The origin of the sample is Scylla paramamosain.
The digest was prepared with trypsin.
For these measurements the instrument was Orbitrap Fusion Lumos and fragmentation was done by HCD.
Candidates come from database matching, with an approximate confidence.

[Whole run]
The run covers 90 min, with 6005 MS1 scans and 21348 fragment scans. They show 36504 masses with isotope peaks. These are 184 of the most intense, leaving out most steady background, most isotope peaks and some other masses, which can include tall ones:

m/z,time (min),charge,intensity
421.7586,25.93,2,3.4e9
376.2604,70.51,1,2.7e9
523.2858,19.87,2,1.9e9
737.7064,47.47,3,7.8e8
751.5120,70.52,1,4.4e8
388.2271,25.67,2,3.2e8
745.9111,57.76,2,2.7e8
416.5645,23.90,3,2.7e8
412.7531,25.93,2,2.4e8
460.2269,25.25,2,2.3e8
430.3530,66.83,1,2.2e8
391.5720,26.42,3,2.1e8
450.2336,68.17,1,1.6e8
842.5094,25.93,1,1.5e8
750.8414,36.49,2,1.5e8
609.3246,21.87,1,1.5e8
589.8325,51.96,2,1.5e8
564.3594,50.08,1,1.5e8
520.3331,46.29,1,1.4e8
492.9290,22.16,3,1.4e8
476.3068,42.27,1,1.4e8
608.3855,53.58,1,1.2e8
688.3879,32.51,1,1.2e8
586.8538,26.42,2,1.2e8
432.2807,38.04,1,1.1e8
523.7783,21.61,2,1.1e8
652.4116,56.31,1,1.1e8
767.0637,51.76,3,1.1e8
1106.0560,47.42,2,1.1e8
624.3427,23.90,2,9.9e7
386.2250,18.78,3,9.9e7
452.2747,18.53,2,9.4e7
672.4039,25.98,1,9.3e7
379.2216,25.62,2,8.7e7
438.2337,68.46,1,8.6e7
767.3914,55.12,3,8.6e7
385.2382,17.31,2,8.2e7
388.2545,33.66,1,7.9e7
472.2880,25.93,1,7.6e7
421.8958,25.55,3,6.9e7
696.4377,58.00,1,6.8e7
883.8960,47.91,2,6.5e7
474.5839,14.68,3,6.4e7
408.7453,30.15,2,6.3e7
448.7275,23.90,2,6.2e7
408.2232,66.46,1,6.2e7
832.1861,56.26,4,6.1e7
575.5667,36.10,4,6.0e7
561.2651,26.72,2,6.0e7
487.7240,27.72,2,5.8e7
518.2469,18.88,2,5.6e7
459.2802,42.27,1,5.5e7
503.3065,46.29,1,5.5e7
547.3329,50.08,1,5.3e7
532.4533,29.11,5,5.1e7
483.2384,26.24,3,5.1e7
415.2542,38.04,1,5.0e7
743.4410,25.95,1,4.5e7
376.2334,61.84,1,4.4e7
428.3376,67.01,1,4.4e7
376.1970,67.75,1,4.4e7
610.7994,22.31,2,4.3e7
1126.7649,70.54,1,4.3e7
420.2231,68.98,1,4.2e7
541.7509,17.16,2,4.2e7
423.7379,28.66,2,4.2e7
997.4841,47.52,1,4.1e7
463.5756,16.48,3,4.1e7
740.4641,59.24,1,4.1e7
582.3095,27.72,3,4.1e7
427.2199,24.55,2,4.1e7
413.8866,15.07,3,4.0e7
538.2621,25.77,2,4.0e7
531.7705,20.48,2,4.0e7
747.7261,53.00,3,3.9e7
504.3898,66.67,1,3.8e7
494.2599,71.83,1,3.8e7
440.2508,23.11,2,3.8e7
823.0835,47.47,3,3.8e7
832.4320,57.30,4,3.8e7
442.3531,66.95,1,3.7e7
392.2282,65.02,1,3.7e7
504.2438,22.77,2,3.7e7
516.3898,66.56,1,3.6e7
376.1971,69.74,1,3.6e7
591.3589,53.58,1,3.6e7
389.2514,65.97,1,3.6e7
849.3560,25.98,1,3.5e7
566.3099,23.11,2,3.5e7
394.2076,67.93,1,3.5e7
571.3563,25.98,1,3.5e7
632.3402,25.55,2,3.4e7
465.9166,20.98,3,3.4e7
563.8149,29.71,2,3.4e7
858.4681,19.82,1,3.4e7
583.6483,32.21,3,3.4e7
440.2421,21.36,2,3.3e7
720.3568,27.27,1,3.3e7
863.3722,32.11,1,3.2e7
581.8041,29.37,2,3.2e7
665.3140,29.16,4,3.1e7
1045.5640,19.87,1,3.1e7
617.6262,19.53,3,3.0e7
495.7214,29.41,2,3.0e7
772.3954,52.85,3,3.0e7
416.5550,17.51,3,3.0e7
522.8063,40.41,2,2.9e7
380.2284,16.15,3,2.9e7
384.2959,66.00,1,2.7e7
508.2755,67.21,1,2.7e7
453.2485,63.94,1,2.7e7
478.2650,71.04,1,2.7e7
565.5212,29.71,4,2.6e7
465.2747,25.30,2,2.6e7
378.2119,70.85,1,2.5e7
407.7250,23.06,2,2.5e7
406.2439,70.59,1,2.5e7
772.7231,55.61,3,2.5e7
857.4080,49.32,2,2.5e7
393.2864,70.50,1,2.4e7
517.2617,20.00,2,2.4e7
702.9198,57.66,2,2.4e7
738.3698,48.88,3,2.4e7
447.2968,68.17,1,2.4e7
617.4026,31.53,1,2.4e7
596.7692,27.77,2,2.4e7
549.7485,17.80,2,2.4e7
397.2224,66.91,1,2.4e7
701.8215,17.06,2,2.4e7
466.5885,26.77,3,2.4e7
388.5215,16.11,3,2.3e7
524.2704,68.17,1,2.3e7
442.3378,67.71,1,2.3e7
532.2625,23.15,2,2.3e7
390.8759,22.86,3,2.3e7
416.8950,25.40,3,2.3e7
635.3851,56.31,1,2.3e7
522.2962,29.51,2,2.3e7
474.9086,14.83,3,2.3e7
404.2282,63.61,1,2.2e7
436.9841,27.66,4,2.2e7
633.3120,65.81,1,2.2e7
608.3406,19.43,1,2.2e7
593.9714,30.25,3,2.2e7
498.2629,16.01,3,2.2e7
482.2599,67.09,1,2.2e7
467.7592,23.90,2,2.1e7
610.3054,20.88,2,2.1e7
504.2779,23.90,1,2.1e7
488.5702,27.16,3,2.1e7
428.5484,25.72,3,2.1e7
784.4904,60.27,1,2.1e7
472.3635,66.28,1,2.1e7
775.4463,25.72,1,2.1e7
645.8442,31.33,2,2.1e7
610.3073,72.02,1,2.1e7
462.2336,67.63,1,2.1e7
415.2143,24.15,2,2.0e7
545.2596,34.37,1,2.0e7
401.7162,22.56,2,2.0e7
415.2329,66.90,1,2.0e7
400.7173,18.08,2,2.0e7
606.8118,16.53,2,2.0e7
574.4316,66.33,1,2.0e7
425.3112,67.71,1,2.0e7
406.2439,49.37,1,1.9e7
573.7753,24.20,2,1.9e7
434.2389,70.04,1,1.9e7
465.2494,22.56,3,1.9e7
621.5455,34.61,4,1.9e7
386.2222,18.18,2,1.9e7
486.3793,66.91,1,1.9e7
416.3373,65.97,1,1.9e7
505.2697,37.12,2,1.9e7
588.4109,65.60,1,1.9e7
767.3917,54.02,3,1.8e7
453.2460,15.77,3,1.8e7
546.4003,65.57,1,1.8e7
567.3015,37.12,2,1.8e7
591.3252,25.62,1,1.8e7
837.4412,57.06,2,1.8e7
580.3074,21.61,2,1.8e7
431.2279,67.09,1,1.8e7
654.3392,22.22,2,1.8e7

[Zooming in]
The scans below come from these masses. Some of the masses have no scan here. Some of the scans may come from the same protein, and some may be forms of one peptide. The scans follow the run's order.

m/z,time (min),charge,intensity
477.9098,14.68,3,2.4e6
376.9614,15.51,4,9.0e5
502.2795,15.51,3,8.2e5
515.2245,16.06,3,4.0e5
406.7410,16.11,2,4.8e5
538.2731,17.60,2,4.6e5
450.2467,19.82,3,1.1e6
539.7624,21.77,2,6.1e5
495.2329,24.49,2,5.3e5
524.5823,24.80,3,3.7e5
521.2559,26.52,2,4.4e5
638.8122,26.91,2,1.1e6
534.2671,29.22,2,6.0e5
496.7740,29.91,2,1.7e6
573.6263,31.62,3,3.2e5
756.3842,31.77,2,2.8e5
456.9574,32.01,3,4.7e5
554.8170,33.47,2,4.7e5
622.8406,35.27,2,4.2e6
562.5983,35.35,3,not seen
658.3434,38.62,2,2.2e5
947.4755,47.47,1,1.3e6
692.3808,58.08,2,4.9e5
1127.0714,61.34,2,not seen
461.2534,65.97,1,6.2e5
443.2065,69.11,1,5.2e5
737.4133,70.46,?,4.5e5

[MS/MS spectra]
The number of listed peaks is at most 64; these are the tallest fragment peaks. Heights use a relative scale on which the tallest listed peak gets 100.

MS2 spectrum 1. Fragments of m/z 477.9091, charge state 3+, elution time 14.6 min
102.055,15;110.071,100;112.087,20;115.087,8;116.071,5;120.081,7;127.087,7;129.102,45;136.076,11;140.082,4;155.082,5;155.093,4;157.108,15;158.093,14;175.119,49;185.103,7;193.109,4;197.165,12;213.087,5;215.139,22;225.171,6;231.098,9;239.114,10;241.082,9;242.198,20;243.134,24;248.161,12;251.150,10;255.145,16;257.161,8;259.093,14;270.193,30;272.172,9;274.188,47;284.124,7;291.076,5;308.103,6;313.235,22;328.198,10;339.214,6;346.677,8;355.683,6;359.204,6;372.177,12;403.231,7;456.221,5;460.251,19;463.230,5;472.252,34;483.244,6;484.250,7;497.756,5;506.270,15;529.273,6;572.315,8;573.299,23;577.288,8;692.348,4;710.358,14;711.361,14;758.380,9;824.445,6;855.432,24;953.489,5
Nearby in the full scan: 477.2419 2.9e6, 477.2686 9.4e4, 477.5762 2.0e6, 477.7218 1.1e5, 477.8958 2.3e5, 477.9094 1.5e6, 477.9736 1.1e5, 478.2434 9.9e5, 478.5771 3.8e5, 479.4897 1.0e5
Assigned peaks: none
Proposed sequence: none found

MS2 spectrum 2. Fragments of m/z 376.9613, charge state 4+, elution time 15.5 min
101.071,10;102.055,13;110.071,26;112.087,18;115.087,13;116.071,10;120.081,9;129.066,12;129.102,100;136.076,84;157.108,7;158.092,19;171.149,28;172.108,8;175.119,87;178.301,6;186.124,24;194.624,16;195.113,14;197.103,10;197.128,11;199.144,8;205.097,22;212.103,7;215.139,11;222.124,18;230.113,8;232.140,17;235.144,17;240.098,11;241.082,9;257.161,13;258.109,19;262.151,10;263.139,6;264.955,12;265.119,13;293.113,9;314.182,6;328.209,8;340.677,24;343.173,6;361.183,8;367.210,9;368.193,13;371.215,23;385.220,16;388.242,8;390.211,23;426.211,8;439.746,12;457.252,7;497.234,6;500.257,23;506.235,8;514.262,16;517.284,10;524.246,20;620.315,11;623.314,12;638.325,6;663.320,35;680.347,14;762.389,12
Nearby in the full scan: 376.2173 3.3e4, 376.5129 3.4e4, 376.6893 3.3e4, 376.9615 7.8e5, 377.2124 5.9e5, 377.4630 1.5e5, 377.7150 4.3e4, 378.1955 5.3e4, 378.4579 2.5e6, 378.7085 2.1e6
Assigned peaks:
m/z 175.119: y1
m/z 388.242: y3
m/z 194.624: y3^2
m/z 517.284: y4
m/z 680.347: y5
m/z 340.677: y5^2
m/z 390.211: y6^2
m/z 439.746: y7^2
m/z 129.066: b2
m/z 257.161: b3
m/z 385.220: b4
m/z 514.262: b5
m/z 157.108: y1-18
m/z 158.092: y1-17
m/z 371.215: y3-17
m/z 500.257: y4-17
m/z 663.320: y5-17
m/z 762.389: y6-17
m/z 120.081: b3-18^2
m/z 367.210: b4-18
m/z 368.193: b4-17
m/z 497.234: b5-17
m/z 101.071: a2
m/z 171.149: internal-VV-28
m/z 186.124: internal-GK
m/z 199.144: internal-VV
m/z 230.113: internal-QE-28
m/z 235.144: internal-VY-28
m/z 240.098: internal-QE-18
m/z 258.109: internal-QE
m/z 263.139: internal-VY
m/z 265.119: internal-YE-28
m/z 293.113: internal-YE
m/z 314.182: internal-GKQ
m/z 343.173: internal-EGR
m/z 506.235: internal-YEGR
m/z 102.055: immonium E
m/z 112.087: immonium R-17
m/z 136.076: immonium Y
Proposed sequence: AGKQEIVVYEGRR
ID confidence: very strong, 99%
Source protein: Uncharacterized protein (O3P69_014128, A0AAW0SFY0)

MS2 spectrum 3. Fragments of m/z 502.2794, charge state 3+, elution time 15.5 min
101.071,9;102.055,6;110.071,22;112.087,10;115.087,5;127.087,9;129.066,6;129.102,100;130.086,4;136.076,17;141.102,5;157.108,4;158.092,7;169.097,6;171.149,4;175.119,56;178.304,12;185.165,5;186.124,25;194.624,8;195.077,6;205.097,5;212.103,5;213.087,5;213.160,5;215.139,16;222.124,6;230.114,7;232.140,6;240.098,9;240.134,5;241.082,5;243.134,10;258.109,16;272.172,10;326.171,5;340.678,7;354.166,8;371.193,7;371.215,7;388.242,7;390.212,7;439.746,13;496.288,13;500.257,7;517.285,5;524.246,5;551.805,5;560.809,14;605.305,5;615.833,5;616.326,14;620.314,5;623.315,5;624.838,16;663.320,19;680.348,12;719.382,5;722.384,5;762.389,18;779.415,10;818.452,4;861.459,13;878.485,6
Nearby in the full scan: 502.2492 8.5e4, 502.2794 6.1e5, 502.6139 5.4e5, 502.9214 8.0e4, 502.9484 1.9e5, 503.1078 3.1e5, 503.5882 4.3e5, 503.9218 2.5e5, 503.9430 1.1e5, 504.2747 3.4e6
The same neutral mass as scan 2, in a different charge state and at about the same time. The peaks in common include that scan's y1, y3, y3^2, y4, y5, y5^2, y6^2 and y7^2.
Assigned peaks:
m/z 175.119: y1
m/z 388.242: y3
m/z 194.624: y3^2
m/z 517.285: y4
m/z 680.348: y5
m/z 340.678: y5^2
m/z 779.415: y6
m/z 390.212: y6^2
m/z 878.485: y7
m/z 439.746: y7^2
m/z 496.288: y8^2
m/z 560.809: y9^2
m/z 624.838: y10^2
m/z 129.066: b2
m/z 157.108: y1-18
m/z 158.092: y1-17
m/z 371.215: y3-17
m/z 500.257: y4-17
m/z 663.320: y5-17
m/z 762.389: y6-17
m/z 861.459: y7-17
m/z 551.805: y9-18^2
m/z 615.833: y10-18^2
m/z 616.326: y10-17^2
m/z 240.134: b3-17
m/z 101.071: a2
m/z 185.165: internal-IV-28
m/z 186.124: internal-GK
m/z 213.160: internal-IV
m/z 215.139: internal-EI-28
m/z 230.114: internal-QE-28
m/z 240.098: internal-QE-18
m/z 243.134: internal-EI
m/z 258.109: internal-QE
m/z 371.193: internal-QEI
m/z 102.055: immonium E
m/z 112.087: immonium R-17
m/z 136.076: immonium Y
Proposed sequence: AGKQEIVVYEGRR
ID confidence: very strong, 99%
Source protein: Uncharacterized protein (O3P69_014128, A0AAW0SFY0)

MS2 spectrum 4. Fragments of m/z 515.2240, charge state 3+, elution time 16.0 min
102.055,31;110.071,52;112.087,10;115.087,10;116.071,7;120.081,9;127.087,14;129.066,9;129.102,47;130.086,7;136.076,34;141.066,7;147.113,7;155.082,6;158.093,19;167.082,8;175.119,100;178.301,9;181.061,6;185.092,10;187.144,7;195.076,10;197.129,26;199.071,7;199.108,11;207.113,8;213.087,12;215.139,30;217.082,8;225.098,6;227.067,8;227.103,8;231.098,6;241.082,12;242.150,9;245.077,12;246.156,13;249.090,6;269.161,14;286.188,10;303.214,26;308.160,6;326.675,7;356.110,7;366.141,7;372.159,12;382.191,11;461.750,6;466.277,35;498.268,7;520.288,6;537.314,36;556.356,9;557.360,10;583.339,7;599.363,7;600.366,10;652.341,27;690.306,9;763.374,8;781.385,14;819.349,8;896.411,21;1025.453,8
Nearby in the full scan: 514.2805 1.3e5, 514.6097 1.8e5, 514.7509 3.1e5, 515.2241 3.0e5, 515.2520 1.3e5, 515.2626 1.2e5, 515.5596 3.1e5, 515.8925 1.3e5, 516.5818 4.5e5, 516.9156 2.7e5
Assigned peaks:
m/z 175.119: y1
m/z 303.214: y2
m/z 466.277: y3
m/z 537.314: y4
m/z 269.161: y4^2
m/z 652.341: y5
m/z 326.675: y5^2
m/z 781.385: y6
m/z 896.411: y7
m/z 1025.453: y8
m/z 158.093: y1-17
m/z 286.188: y2-17
m/z 520.288: y4-17
m/z 763.374: y6-18
m/z 382.191: y6-18^2
m/z 372.159: b3-18
m/z 102.055: a1
m/z 215.139: a2
m/z 217.082: internal-ED-28
m/z 227.067: internal-ED-18
m/z 245.077: internal-ED
m/z 112.087: immonium R-17
m/z 136.076: immonium Y
Proposed sequence: ELM(ox)EEDEDAYKR
ID confidence: very strong, 99%
Source protein: Large ribosomal subunit protein uL18 (O3P69_003432, A0AAW0UGN9)

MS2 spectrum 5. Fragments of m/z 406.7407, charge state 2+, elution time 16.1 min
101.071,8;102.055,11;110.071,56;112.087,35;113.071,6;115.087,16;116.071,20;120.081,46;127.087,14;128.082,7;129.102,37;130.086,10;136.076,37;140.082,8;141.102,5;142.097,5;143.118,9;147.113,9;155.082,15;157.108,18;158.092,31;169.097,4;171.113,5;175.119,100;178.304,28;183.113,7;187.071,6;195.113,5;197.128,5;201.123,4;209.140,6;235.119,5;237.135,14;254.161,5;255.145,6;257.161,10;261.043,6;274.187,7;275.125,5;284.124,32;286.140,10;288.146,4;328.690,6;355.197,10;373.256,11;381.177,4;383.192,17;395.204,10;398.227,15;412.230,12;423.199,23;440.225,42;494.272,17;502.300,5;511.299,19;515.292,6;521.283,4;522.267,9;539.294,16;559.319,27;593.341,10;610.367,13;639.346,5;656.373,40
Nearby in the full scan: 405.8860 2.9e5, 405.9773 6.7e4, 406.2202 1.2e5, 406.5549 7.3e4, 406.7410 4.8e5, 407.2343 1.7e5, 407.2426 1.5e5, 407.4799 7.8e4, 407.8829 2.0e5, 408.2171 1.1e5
Assigned peaks:
m/z 175.119: y1
m/z 274.187: y2
m/z 373.256: y3
m/z 502.300: y4
m/z 155.082: b2
m/z 440.225: b4
m/z 539.294: b5
m/z 157.108: y1-18
m/z 158.092: y1-17
m/z 257.161: y2-17
m/z 423.199: b4-17
m/z 521.283: b5-18
m/z 522.267: b5-17
m/z 127.087: a2
m/z 412.230: a4
m/z 511.299: a5
m/z 398.227: prec-17^2
m/z 102.055: immonium E
m/z 112.087: immonium R-17
Proposed sequence: GPREVVR
ID confidence: very strong, 99%
Source protein: SUEL-type lectin domain-containing protein (O3P69_019461, A0AAW0SWP5)

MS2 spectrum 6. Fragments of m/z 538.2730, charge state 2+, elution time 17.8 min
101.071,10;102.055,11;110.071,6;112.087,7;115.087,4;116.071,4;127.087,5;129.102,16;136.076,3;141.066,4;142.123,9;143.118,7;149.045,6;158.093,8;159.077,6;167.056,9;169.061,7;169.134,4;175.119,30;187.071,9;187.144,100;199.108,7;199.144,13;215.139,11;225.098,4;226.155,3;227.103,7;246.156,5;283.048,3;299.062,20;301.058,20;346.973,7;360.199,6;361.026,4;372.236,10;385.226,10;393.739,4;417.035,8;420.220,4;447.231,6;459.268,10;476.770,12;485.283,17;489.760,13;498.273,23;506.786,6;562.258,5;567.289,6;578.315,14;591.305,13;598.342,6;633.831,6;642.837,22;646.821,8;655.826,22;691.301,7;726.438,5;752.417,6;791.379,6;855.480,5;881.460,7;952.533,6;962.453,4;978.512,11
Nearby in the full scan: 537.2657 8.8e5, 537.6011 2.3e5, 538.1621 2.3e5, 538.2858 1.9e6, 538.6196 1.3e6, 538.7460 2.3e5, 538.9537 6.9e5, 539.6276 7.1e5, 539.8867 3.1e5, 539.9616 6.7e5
Assigned peaks:
m/z 175.119: y1
m/z 360.199: y3
m/z 447.231: y4
m/z 562.258: y5
m/z 691.301: y6
m/z 962.453: y9
m/z 158.093: y1-17
m/z 143.118: a2
m/z 102.055: immonium E
m/z 112.087: immonium R-17
Proposed sequence: LGTIEDSANR
ID confidence: strong, 90%
Source protein: Heat shock protein 83 (O3P69_005598, L7UUR5)

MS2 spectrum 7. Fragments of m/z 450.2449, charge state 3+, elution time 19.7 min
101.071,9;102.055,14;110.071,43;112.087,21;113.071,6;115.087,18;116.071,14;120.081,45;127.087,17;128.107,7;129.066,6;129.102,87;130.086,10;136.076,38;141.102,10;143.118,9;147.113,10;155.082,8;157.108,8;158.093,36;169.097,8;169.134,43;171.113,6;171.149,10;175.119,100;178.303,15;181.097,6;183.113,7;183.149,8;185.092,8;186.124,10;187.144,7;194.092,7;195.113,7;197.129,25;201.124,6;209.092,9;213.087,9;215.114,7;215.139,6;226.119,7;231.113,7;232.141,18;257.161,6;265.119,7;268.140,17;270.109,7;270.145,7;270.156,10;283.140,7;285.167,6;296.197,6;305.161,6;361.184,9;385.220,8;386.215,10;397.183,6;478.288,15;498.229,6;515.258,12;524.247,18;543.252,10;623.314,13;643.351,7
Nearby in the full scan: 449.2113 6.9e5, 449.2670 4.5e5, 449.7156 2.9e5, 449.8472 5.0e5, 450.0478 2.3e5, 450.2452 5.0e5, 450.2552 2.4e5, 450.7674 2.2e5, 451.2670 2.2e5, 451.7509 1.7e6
Compared with scan 2, this peptide measures about 156.10 Da lighter. Shared peaks include that scan's b2, b3, b4 and y1. Moved by the same mass: that scan's y3 to 232.141 (y2 here), y4 to 361.184 (y3 here), y5 to 524.247 (y4 here).
Assigned peaks:
m/z 175.119: y1
m/z 232.141: y2
m/z 361.184: y3
m/z 181.097: y3^2
m/z 524.247: y4
m/z 623.314: y5
m/z 129.066: b2
m/z 257.161: b3
m/z 385.220: b4
m/z 157.108: y1-18
m/z 158.093: y1-17
m/z 215.114: y2-17
m/z 120.081: b3-18^2
m/z 101.071: a2
m/z 102.055: immonium E
m/z 112.087: immonium R-17
m/z 136.076: immonium Y
Proposed sequence: AGKQEIVVYEGR
ID confidence: very strong, 99%
Source protein: Uncharacterized protein (O3P69_014128, A0AAW0SFY0)

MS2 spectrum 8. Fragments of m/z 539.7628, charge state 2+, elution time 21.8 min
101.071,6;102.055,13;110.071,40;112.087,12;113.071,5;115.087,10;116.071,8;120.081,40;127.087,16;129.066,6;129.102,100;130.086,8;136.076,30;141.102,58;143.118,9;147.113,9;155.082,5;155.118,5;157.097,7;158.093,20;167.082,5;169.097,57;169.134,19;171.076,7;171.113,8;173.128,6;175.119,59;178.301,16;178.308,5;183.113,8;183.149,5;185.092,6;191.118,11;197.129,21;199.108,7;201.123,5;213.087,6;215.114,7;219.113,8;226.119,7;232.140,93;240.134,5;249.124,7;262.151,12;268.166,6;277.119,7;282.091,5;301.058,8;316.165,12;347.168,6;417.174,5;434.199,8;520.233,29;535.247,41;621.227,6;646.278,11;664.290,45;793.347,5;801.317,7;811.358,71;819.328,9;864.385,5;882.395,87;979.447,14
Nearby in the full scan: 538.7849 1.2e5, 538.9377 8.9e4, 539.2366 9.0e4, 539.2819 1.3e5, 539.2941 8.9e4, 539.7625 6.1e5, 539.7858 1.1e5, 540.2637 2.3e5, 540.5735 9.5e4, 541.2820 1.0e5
Assigned peaks:
m/z 175.119: y1
m/z 232.140: y2
m/z 347.168: y3
m/z 434.199: y4
m/z 535.247: y5
m/z 664.290: y6
m/z 811.358: y7
m/z 882.395: y8
m/z 979.447: y9
m/z 197.129: b2
m/z 268.166: b3
m/z 158.093: y1-17
m/z 215.114: y2-17
m/z 417.174: y4-17
m/z 646.278: y6-18
m/z 793.347: y7-18
m/z 864.385: y8-18
m/z 169.134: a2
m/z 141.102: internal-PA-28
m/z 169.097: internal-PA
m/z 191.118: internal-AF-28
m/z 219.113: internal-AF
m/z 249.124: internal-FE-28
m/z 277.119: internal-FE
m/z 316.165: internal-PAF
m/z 102.055: immonium E
m/z 112.087: immonium R-17
m/z 120.081: immonium F
Proposed sequence: VPAFETSDGR
ID confidence: very strong, 99%
Source protein: Elongation factor 1-gamma (O3P69_004914, A0AAW0UEW4)

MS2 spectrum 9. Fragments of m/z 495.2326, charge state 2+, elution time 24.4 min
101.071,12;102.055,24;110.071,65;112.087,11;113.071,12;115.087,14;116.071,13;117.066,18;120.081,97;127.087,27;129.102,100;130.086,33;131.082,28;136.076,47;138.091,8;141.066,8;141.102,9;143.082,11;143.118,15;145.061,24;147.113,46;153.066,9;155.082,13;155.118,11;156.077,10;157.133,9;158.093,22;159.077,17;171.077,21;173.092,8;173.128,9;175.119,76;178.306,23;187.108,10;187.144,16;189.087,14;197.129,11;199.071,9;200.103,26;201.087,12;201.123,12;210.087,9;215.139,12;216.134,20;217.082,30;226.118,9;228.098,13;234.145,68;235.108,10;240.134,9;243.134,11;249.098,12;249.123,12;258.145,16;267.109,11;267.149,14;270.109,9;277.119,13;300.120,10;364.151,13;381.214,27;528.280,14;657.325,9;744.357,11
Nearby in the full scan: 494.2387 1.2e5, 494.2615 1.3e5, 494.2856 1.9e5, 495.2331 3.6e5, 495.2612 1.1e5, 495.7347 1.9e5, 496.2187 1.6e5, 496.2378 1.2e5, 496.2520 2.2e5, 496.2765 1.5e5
Assigned peaks:
m/z 147.113: y1
m/z 234.145: y2
m/z 381.214: y3
m/z 528.280: y4
m/z 657.325: y5
m/z 744.357: y6
m/z 145.061: b2
m/z 129.102: y1-18
m/z 130.086: y1-17
m/z 216.134: y2-18
m/z 228.098: b3-18
m/z 117.066: a2
m/z 364.151: internal-SEF
m/z 102.055: immonium E
m/z 120.081: immonium F
Proposed sequence: SGTSEFFSK
ID confidence: very strong, 99%
Source protein: Heat shock protein 83 (O3P69_005598, L7UUR5)

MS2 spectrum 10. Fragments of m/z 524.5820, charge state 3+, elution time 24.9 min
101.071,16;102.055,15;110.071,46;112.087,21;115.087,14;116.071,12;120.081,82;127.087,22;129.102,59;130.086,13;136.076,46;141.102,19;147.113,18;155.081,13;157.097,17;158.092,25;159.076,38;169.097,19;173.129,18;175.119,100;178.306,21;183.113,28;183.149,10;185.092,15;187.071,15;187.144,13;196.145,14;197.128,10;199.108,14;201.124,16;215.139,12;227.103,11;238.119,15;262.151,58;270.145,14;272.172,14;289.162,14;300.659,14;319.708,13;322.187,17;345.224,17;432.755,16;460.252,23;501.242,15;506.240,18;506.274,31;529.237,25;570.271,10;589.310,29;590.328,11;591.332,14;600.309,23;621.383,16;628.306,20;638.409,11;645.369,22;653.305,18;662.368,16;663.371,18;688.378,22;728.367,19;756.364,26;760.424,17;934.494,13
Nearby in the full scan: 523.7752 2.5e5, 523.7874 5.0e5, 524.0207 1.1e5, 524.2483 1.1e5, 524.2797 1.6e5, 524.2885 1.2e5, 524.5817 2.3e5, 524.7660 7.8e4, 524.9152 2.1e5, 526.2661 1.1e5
Assigned peaks:
m/z 175.119: y1
m/z 322.187: y2
m/z 570.271: y4
m/z 187.071: b2
m/z 529.237: b5
m/z 628.306: b6
m/z 756.364: b7
m/z 158.092: y1-17
m/z 506.274: y4-64
m/z 653.305: y5-64
m/z 159.076: a2
m/z 501.242: a5
m/z 600.309: a6
m/z 728.367: a7
m/z 101.071: immonium Q
m/z 102.055: immonium E
m/z 112.087: immonium R-17
m/z 120.081: immonium F
Proposed sequence: DAGREVQVM(ox)TM(ox)FR
ID confidence: very strong, 99%
Source protein: Uncharacterized protein (O3P69_014128, A0AAW0SFY0)

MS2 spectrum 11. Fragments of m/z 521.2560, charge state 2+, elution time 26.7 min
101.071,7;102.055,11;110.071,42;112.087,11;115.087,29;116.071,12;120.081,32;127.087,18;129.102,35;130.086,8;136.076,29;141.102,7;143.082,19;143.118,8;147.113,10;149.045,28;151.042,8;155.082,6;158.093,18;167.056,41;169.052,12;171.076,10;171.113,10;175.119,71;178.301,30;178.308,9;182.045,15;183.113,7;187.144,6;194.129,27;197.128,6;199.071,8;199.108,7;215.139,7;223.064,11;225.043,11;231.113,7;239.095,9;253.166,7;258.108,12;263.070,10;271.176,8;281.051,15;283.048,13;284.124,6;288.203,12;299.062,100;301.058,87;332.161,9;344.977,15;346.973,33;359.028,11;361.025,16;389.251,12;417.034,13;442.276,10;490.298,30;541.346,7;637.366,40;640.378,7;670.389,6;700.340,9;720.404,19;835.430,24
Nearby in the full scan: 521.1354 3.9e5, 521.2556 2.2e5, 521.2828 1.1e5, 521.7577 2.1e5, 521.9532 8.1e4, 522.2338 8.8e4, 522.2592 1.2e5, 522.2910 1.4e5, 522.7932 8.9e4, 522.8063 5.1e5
Assigned peaks:
m/z 175.119: y1
m/z 288.203: y2
m/z 389.251: y3
m/z 490.298: y4
m/z 637.366: y5
m/z 143.082: b2
m/z 258.108: b3
m/z 158.093: y1-17
m/z 271.176: y2-17
m/z 720.404: y6-64
m/z 835.430: y7-64
m/z 115.087: a2
m/z 112.087: immonium R-17
m/z 120.081: immonium F
Proposed sequence: AADM(ox)FTTLR
ID confidence: very strong, 99%
Source protein: Uncharacterized protein (D2DSY8)

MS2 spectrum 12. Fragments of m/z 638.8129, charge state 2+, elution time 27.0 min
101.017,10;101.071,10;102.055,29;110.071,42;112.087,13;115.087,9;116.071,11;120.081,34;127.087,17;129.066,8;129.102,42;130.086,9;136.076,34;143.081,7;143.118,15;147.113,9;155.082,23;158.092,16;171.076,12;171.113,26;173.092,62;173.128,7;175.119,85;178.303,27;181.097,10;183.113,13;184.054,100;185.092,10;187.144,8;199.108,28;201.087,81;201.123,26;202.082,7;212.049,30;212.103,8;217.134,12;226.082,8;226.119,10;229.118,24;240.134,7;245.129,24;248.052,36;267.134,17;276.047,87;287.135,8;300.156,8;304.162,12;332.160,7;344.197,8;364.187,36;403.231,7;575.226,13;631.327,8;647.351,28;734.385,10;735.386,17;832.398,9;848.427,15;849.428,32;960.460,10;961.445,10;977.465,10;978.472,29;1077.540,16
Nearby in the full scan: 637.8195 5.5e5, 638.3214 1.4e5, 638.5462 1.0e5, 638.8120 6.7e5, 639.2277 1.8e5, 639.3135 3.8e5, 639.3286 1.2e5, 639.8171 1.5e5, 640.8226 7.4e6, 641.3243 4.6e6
Assigned peaks:
m/z 175.119: y1
m/z 304.162: y2
m/z 403.231: y3
m/z 647.351: y5
m/z 734.385: y6
m/z 848.427: y7
m/z 977.465: y8
m/z 201.087: b2
m/z 300.156: b3
m/z 158.092: y1-17
m/z 287.135: y2-17
m/z 173.092: a2
m/z 332.160: internal-SPF
m/z 344.197: internal-PFV
m/z 102.055: immonium E
m/z 112.087: immonium R-17
m/z 120.081: immonium F
Proposed sequence: AEVENSPFVER
ID confidence: very strong, 99%
Source protein: Heat shock protein 83 (O3P69_005598, L7UUR5)

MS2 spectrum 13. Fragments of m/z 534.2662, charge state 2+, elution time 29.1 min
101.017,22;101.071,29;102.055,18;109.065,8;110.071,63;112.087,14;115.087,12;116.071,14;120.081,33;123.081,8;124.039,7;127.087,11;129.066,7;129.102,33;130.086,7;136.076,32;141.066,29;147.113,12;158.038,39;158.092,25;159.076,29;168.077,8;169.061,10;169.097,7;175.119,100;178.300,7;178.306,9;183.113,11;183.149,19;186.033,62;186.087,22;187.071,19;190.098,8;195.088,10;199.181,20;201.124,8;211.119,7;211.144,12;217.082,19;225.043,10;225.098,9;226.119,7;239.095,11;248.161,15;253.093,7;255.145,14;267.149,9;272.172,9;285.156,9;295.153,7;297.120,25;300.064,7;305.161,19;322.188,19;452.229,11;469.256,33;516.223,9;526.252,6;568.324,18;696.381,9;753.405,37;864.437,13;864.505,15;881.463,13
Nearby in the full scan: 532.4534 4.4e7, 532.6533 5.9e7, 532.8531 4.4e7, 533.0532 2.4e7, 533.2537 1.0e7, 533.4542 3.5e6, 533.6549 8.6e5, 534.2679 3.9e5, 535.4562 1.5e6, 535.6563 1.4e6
Assigned peaks:
m/z 175.119: y1
m/z 322.188: y2
m/z 469.256: y3
m/z 568.324: y4
m/z 696.381: y5
m/z 753.405: y6
m/z 881.463: y7
m/z 187.071: b2
m/z 158.092: y1-17
m/z 305.161: y2-17
m/z 452.229: y3-17
m/z 864.437: y7-17
m/z 169.061: b2-18
m/z 297.120: b3-18
m/z 159.076: a2
m/z 285.156: internal-GQV
m/z 101.071: immonium Q
m/z 102.055: immonium E
m/z 112.087: immonium R-17
m/z 120.081: immonium F
Proposed sequence: GEQGQVFFR
ID confidence: very strong, 99%
Source protein: Fascin-like domain-containing protein (O3P69_000769, A0AAW0USL0)

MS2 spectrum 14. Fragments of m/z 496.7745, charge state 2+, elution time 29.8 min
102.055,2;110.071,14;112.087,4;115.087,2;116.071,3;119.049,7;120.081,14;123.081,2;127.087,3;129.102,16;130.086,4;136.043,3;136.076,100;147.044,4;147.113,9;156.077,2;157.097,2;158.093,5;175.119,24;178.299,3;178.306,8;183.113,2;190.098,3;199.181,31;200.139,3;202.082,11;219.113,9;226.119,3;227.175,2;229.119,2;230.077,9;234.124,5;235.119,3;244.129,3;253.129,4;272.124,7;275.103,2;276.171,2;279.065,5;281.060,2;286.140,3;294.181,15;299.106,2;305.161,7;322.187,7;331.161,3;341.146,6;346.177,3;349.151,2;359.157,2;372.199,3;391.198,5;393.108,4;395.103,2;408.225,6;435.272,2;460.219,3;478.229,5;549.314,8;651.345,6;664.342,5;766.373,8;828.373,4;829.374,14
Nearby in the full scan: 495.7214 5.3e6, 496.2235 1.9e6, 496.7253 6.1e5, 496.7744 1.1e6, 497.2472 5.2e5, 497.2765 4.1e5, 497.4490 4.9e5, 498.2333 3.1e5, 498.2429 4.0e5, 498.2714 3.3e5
Assigned peaks:
m/z 175.119: y1
m/z 391.198: y3
m/z 651.345: y5
m/z 766.373: y6
m/z 227.175: b2
m/z 158.093: y1-17
m/z 244.129: y4-17^2
m/z 199.181: a2
m/z 102.055: immonium E
m/z 112.087: immonium R-17
m/z 120.081: immonium F
Proposed sequence: LLDFLESR
ID confidence: moderate, 65%
Source protein: Synembryn-A (O3P69_011428, A0AAW0T925), if the peptide is right

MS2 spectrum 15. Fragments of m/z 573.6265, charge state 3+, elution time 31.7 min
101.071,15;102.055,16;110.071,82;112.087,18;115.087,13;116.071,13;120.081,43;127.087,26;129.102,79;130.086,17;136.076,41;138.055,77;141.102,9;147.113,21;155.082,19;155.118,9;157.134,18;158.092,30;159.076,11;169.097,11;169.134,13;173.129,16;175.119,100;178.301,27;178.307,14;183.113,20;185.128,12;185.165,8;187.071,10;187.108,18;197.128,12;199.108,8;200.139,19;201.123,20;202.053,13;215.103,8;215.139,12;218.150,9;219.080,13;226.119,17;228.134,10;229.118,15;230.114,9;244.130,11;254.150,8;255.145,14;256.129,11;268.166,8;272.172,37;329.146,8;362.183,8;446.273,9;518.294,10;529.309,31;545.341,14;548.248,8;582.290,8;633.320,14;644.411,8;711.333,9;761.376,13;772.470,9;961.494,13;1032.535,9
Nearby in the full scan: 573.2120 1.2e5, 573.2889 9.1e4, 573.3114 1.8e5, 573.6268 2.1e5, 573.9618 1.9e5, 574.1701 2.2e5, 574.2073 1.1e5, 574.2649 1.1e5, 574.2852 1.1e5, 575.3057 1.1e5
Assigned peaks:
m/z 147.113: y1
m/z 218.150: y2
m/z 219.080: b2
m/z 129.102: y1-18
m/z 130.086: y1-17
m/z 200.139: y2-18
m/z 201.123: y2-17
m/z 155.082: b2-64
m/z 268.166: b3-64
m/z 102.055: immonium E
Proposed sequence: AM(ox)LDVNLEENDKIAK
ID confidence: weak, 60%
Source protein: Uncharacterized protein (O3P69_014128, A0AAW0SFY0), if the peptide is right
Probable second peptide in the scan: IASLQDEITR (2+, m/z 573.31): y1 175.119, b2 185.128, y4 518.294, y5 633.320, y6 761.376, y8 961.494, y9 1032.535

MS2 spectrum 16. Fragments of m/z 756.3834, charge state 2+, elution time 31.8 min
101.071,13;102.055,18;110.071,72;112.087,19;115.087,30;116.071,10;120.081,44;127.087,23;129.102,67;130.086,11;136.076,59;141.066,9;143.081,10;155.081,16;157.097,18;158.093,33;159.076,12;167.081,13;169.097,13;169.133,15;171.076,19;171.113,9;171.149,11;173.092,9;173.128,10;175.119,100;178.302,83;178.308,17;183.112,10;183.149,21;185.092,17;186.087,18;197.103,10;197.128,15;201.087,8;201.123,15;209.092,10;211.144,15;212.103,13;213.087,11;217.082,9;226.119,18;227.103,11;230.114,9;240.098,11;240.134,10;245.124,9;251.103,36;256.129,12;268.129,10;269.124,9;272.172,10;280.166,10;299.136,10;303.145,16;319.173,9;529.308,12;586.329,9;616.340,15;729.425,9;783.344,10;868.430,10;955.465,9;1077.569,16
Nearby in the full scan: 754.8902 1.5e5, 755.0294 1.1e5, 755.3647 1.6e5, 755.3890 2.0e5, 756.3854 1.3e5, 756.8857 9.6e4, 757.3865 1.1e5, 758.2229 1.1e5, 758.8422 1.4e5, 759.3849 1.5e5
Assigned peaks:
m/z 175.119: y1
m/z 319.173: y3
m/z 529.308: y5
m/z 616.340: y6
m/z 729.425: y7
m/z 1077.569: y10
m/z 783.344: b6
m/z 158.093: y1-17
m/z 245.124: y2-17
m/z 251.103: a2
m/z 101.071: immonium Q
m/z 112.087: immonium R-17
m/z 136.076: immonium Y
Proposed sequence: DYRGQYLSPIGSR
ID confidence: very strong, 99%
Source protein: Fascin-like domain-containing protein (O3P69_000769, A0AAW0USL0)

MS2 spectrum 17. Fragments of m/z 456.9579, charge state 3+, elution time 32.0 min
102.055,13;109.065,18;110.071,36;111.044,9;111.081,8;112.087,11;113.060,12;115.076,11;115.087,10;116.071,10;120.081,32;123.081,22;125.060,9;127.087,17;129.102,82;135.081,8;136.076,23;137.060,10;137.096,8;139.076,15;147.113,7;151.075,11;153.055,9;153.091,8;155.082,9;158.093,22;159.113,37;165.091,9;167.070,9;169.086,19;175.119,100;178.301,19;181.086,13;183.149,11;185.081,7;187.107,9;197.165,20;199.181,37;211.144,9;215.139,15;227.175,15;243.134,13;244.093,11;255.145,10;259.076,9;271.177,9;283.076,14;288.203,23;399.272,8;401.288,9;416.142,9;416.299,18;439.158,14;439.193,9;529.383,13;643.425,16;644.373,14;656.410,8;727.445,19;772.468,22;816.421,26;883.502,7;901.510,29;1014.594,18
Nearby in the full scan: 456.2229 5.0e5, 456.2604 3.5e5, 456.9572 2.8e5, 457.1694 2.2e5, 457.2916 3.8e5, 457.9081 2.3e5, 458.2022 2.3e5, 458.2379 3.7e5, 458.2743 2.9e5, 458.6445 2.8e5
Assigned peaks:
m/z 175.119: y1
m/z 288.203: y2
m/z 416.299: y3
m/z 529.383: y4
m/z 643.425: y5
m/z 772.468: y6
m/z 901.510: y7
m/z 1014.594: y8
m/z 158.093: y1-17
m/z 271.177: y2-17
m/z 399.272: y3-17
m/z 883.502: y7-18
m/z 102.055: immonium E
m/z 112.087: immonium R-17
Proposed sequence: KILLEENLKLR
ID confidence: very strong, 99%
Source protein: Uncharacterized protein (O3P69_014128, A0AAW0SFY0)

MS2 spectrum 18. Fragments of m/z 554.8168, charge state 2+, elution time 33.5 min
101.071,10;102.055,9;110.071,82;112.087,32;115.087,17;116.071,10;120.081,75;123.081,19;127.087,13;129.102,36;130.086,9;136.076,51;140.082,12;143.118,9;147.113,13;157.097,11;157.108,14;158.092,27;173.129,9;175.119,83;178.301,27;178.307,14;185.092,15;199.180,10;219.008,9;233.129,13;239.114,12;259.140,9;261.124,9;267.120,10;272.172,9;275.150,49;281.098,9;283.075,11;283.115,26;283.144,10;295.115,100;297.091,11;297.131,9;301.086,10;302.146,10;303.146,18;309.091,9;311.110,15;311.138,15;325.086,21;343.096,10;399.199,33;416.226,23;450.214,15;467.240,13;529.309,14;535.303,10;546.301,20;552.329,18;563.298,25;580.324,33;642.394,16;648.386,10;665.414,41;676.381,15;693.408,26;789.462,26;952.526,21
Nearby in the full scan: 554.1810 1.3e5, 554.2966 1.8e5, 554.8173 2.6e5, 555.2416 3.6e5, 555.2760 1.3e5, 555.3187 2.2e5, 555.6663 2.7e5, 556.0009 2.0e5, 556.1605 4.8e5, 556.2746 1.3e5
Assigned peaks:
m/z 175.119: y1
m/z 416.226: y4
m/z 529.309: y5
m/z 642.394: y6
m/z 789.462: y7
m/z 952.526: y8
m/z 467.240: b3
m/z 580.324: b4
m/z 693.408: b5
m/z 157.108: y1-18
m/z 158.092: y1-17
m/z 302.146: y3-17
m/z 399.199: y4-17
m/z 303.146: b2-17
m/z 450.214: b3-17
m/z 563.298: b4-17
m/z 676.381: b5-17
m/z 552.329: a4
m/z 665.414: a5
m/z 546.301: prec-17^2
m/z 112.087: immonium R-17
m/z 120.081: immonium F
m/z 136.076: immonium Y
Proposed sequence: RYFLLPSGR
ID confidence: very strong, 99%
Source protein: Uncharacterized protein (O3P69_014128, A0AAW0SFY0)

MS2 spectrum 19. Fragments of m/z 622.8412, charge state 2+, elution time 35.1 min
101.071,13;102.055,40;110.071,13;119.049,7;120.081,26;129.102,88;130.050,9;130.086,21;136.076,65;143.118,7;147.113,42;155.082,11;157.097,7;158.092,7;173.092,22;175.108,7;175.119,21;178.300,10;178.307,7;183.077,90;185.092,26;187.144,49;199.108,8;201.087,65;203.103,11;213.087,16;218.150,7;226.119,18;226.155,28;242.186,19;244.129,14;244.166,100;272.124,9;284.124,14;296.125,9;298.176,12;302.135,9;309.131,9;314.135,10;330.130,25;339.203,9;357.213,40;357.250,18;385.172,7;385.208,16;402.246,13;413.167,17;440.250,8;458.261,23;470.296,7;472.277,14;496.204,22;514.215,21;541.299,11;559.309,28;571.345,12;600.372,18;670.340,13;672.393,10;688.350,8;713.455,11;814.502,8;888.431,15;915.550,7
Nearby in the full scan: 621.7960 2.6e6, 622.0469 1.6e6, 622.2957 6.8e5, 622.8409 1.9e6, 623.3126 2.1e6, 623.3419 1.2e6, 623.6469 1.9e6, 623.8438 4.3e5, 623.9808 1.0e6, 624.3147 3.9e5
Assigned peaks:
m/z 147.113: y1
m/z 244.166: y2
m/z 357.250: y3
m/z 472.277: y4
m/z 600.372: y5
m/z 713.455: y6
m/z 814.502: y7
m/z 915.550: y8
m/z 130.050: b1
m/z 201.087: b2
m/z 330.130: b3
m/z 888.431: b8
m/z 129.102: y1-18
m/z 130.086: y1-17
m/z 226.155: y2-18
m/z 183.077: b2-18
m/z 413.167: b4-18
m/z 514.215: b5-18
m/z 102.055: a1
m/z 173.092: a2
m/z 302.135: a3
m/z 175.108: internal-TT-28
m/z 185.092: internal-TT-18
m/z 203.103: internal-TT
m/z 242.186: internal-LK
m/z 244.129: internal-KD
m/z 357.213: internal-LKD
m/z 458.261: internal-TLKD
m/z 470.296: internal-LKDL
Proposed sequence: (ac)-SAETTLKDLPK
ID confidence: very strong, 99%
Source protein: Thymosin beta (D2DSQ2)

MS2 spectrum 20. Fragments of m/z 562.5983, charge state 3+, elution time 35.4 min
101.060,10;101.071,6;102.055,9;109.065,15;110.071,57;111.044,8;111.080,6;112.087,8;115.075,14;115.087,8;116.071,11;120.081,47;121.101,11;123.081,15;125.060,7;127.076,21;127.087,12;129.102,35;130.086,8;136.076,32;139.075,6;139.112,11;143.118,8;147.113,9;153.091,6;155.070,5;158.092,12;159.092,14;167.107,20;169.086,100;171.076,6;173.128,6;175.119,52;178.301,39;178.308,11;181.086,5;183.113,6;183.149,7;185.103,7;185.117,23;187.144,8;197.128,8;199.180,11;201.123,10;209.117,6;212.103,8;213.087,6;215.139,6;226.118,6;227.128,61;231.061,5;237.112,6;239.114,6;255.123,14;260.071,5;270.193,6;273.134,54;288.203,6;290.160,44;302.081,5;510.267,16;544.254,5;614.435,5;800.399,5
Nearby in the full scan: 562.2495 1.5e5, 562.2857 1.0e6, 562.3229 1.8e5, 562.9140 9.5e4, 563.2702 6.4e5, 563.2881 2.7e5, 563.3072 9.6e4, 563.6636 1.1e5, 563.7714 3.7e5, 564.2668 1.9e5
Assigned peaks:
m/z 175.119: y1
m/z 288.203: y2
m/z 800.399: y6
m/z 158.092: y1-17
m/z 270.193: y2-18
m/z 201.123: a2
m/z 102.055: immonium E
m/z 112.087: immonium R-17
m/z 120.081: immonium F
Proposed sequence: IDEDRAADM(diox)FTTLR
ID confidence: very weak, 25%
Source protein: Uncharacterized protein (D2DSY8), if the peptide is right

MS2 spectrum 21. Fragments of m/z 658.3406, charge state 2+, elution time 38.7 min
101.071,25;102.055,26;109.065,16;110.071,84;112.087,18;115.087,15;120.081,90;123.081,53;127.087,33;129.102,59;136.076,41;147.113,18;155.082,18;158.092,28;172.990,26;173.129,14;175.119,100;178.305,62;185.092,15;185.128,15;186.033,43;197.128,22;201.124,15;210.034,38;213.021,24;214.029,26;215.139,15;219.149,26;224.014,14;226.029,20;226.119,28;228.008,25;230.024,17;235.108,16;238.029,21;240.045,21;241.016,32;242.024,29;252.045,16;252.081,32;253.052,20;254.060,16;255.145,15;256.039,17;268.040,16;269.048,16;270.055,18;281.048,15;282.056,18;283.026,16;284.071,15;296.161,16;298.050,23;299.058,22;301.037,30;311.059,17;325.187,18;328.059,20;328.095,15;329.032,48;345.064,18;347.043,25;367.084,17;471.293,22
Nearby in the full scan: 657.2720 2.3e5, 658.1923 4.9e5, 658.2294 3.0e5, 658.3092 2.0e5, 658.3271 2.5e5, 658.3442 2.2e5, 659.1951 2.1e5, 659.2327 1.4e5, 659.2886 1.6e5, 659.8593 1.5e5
Assigned peaks: none
Proposed sequence: no reliable match

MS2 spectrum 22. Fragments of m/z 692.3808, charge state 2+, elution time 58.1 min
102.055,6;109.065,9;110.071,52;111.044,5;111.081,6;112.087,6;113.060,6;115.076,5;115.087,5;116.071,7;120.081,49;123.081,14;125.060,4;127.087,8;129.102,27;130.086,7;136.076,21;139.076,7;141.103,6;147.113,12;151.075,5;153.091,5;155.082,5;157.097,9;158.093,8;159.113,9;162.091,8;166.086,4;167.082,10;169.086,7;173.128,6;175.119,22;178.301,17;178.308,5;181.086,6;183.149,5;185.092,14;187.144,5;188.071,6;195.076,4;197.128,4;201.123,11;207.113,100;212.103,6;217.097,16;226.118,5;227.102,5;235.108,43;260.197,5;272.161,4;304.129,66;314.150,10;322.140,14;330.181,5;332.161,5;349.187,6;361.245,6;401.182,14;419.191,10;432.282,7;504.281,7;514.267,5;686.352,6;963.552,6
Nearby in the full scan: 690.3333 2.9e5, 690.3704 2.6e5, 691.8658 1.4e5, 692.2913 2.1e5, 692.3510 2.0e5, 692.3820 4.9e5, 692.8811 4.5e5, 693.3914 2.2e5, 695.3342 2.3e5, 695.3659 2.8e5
Assigned peaks:
m/z 147.113: y1
m/z 260.197: y2
m/z 361.245: y3
m/z 432.282: y4
m/z 963.552: y9
m/z 235.108: b2
m/z 322.140: b3
m/z 129.102: y1-18
m/z 130.086: y1-17
m/z 217.097: b2-18
m/z 304.129: b3-18
m/z 207.113: a2
m/z 157.097: internal-PS-28
m/z 167.082: internal-PS-18
m/z 173.128: internal-SL-28
m/z 185.092: internal-PS
m/z 197.128: internal-VP
m/z 201.123: internal-SL
m/z 272.161: internal-SLA
m/z 314.150: internal-PSF-18
m/z 332.161: internal-PSF
m/z 419.191: internal-PSFS
m/z 120.081: immonium F
Proposed sequence: SFSVPSFSLATLK
ID confidence: very strong, 99%
Source protein: Granulins domain-containing protein (O3P69_010840, A0AAW0TGT1)

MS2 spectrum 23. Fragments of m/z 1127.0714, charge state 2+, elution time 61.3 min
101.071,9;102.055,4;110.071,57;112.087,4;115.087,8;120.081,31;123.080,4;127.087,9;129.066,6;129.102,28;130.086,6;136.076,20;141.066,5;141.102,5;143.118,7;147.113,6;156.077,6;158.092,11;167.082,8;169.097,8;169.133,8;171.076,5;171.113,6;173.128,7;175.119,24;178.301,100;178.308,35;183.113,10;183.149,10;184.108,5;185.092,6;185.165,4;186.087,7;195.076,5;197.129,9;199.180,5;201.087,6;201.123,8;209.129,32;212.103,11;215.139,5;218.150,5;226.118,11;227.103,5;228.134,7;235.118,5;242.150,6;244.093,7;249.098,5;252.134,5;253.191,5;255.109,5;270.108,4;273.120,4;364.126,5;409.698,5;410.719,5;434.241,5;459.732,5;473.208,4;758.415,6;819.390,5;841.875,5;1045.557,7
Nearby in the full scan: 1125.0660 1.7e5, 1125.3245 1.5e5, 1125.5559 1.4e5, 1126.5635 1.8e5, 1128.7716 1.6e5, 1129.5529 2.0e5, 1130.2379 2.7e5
Assigned peaks: none
Proposed sequence: no confident match

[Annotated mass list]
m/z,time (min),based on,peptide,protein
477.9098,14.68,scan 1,unknown,-
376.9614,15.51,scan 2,AGKQEIVVYEGRR,Uncharacterized protein (A0AAW0SFY0)
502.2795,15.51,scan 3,AGKQEIVVYEGRR,Uncharacterized protein (A0AAW0SFY0)
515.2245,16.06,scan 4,ELM(ox)EEDEDAYKR,Large ribosomal subunit protein uL18 (A0AAW0UGN9)
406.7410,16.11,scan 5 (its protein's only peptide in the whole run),GPREVVR,SUEL-type lectin domain-containing protein (A0AAW0SWP5) (rests on one peptide)
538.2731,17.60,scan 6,LGTIEDSANR,Heat shock protein 83 (L7UUR5)
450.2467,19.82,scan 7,AGKQEIVVYEGR,Uncharacterized protein (A0AAW0SFY0)
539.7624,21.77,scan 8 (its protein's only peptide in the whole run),VPAFETSDGR,Elongation factor 1-gamma (A0AAW0UEW4) (rests on one peptide)
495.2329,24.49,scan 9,SGTSEFFSK,Heat shock protein 83 (L7UUR5)
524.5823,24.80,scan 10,DAGREVQVM(ox)TM(ox)FR,Uncharacterized protein (A0AAW0SFY0)
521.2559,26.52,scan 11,AADM(ox)FTTLR,Uncharacterized protein (D2DSY8)
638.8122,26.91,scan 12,AEVENSPFVER,Heat shock protein 83 (L7UUR5)
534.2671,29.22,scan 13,GEQGQVFFR,Fascin-like domain-containing protein (A0AAW0USL0)
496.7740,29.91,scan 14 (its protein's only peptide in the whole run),LLDFLESR (uncertain),"Synembryn-A (A0AAW0T925), if the peptide is right (rests on one peptide)"
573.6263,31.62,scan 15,AM(ox)LDVNLEENDKIAK (uncertain),"Uncharacterized protein (A0AAW0SFY0), if the peptide is right"
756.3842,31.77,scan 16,DYRGQYLSPIGSR,Fascin-like domain-containing protein (A0AAW0USL0)
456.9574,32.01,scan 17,KILLEENLKLR,Uncharacterized protein (A0AAW0SFY0)
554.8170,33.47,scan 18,RYFLLPSGR,Uncharacterized protein (A0AAW0SFY0)
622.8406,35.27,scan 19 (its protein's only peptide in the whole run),(ac)-SAETTLKDLPK,Thymosin beta (D2DSQ2) (rests on one peptide)
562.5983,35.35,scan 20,IDEDRAADM(diox)FTTLR (only a guess),"Uncharacterized protein (D2DSY8), if the peptide is right"
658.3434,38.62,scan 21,unknown,-
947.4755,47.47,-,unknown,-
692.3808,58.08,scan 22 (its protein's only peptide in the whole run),SFSVPSFSLATLK,Granulins domain-containing protein (A0AAW0TGT1) (rests on one peptide)
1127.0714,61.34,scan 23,unknown,-
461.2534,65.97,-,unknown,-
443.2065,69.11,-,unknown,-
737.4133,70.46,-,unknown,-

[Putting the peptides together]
- Scans 2, 3, 7, 10, 17 and 18: 5 peptides of Uncharacterized protein (O3P69_014128, A0AAW0SFY0). These scans cover residues 137-157, 239-251 and 300-310 of its 381 residues. Scan 15 may belong here too.
- Scans 6, 9 and 12: 3 peptides of Heat shock protein 83 (O3P69_005598, L7UUR5). These scans cover residues 174-182, 494-503 and 547-557 of its 790 residues.
- Scans 13 and 16: 2 peptides of Fascin-like domain-containing protein (O3P69_000769, A0AAW0USL0). These scans cover residues 361-373 and 558-566 of its 633 residues.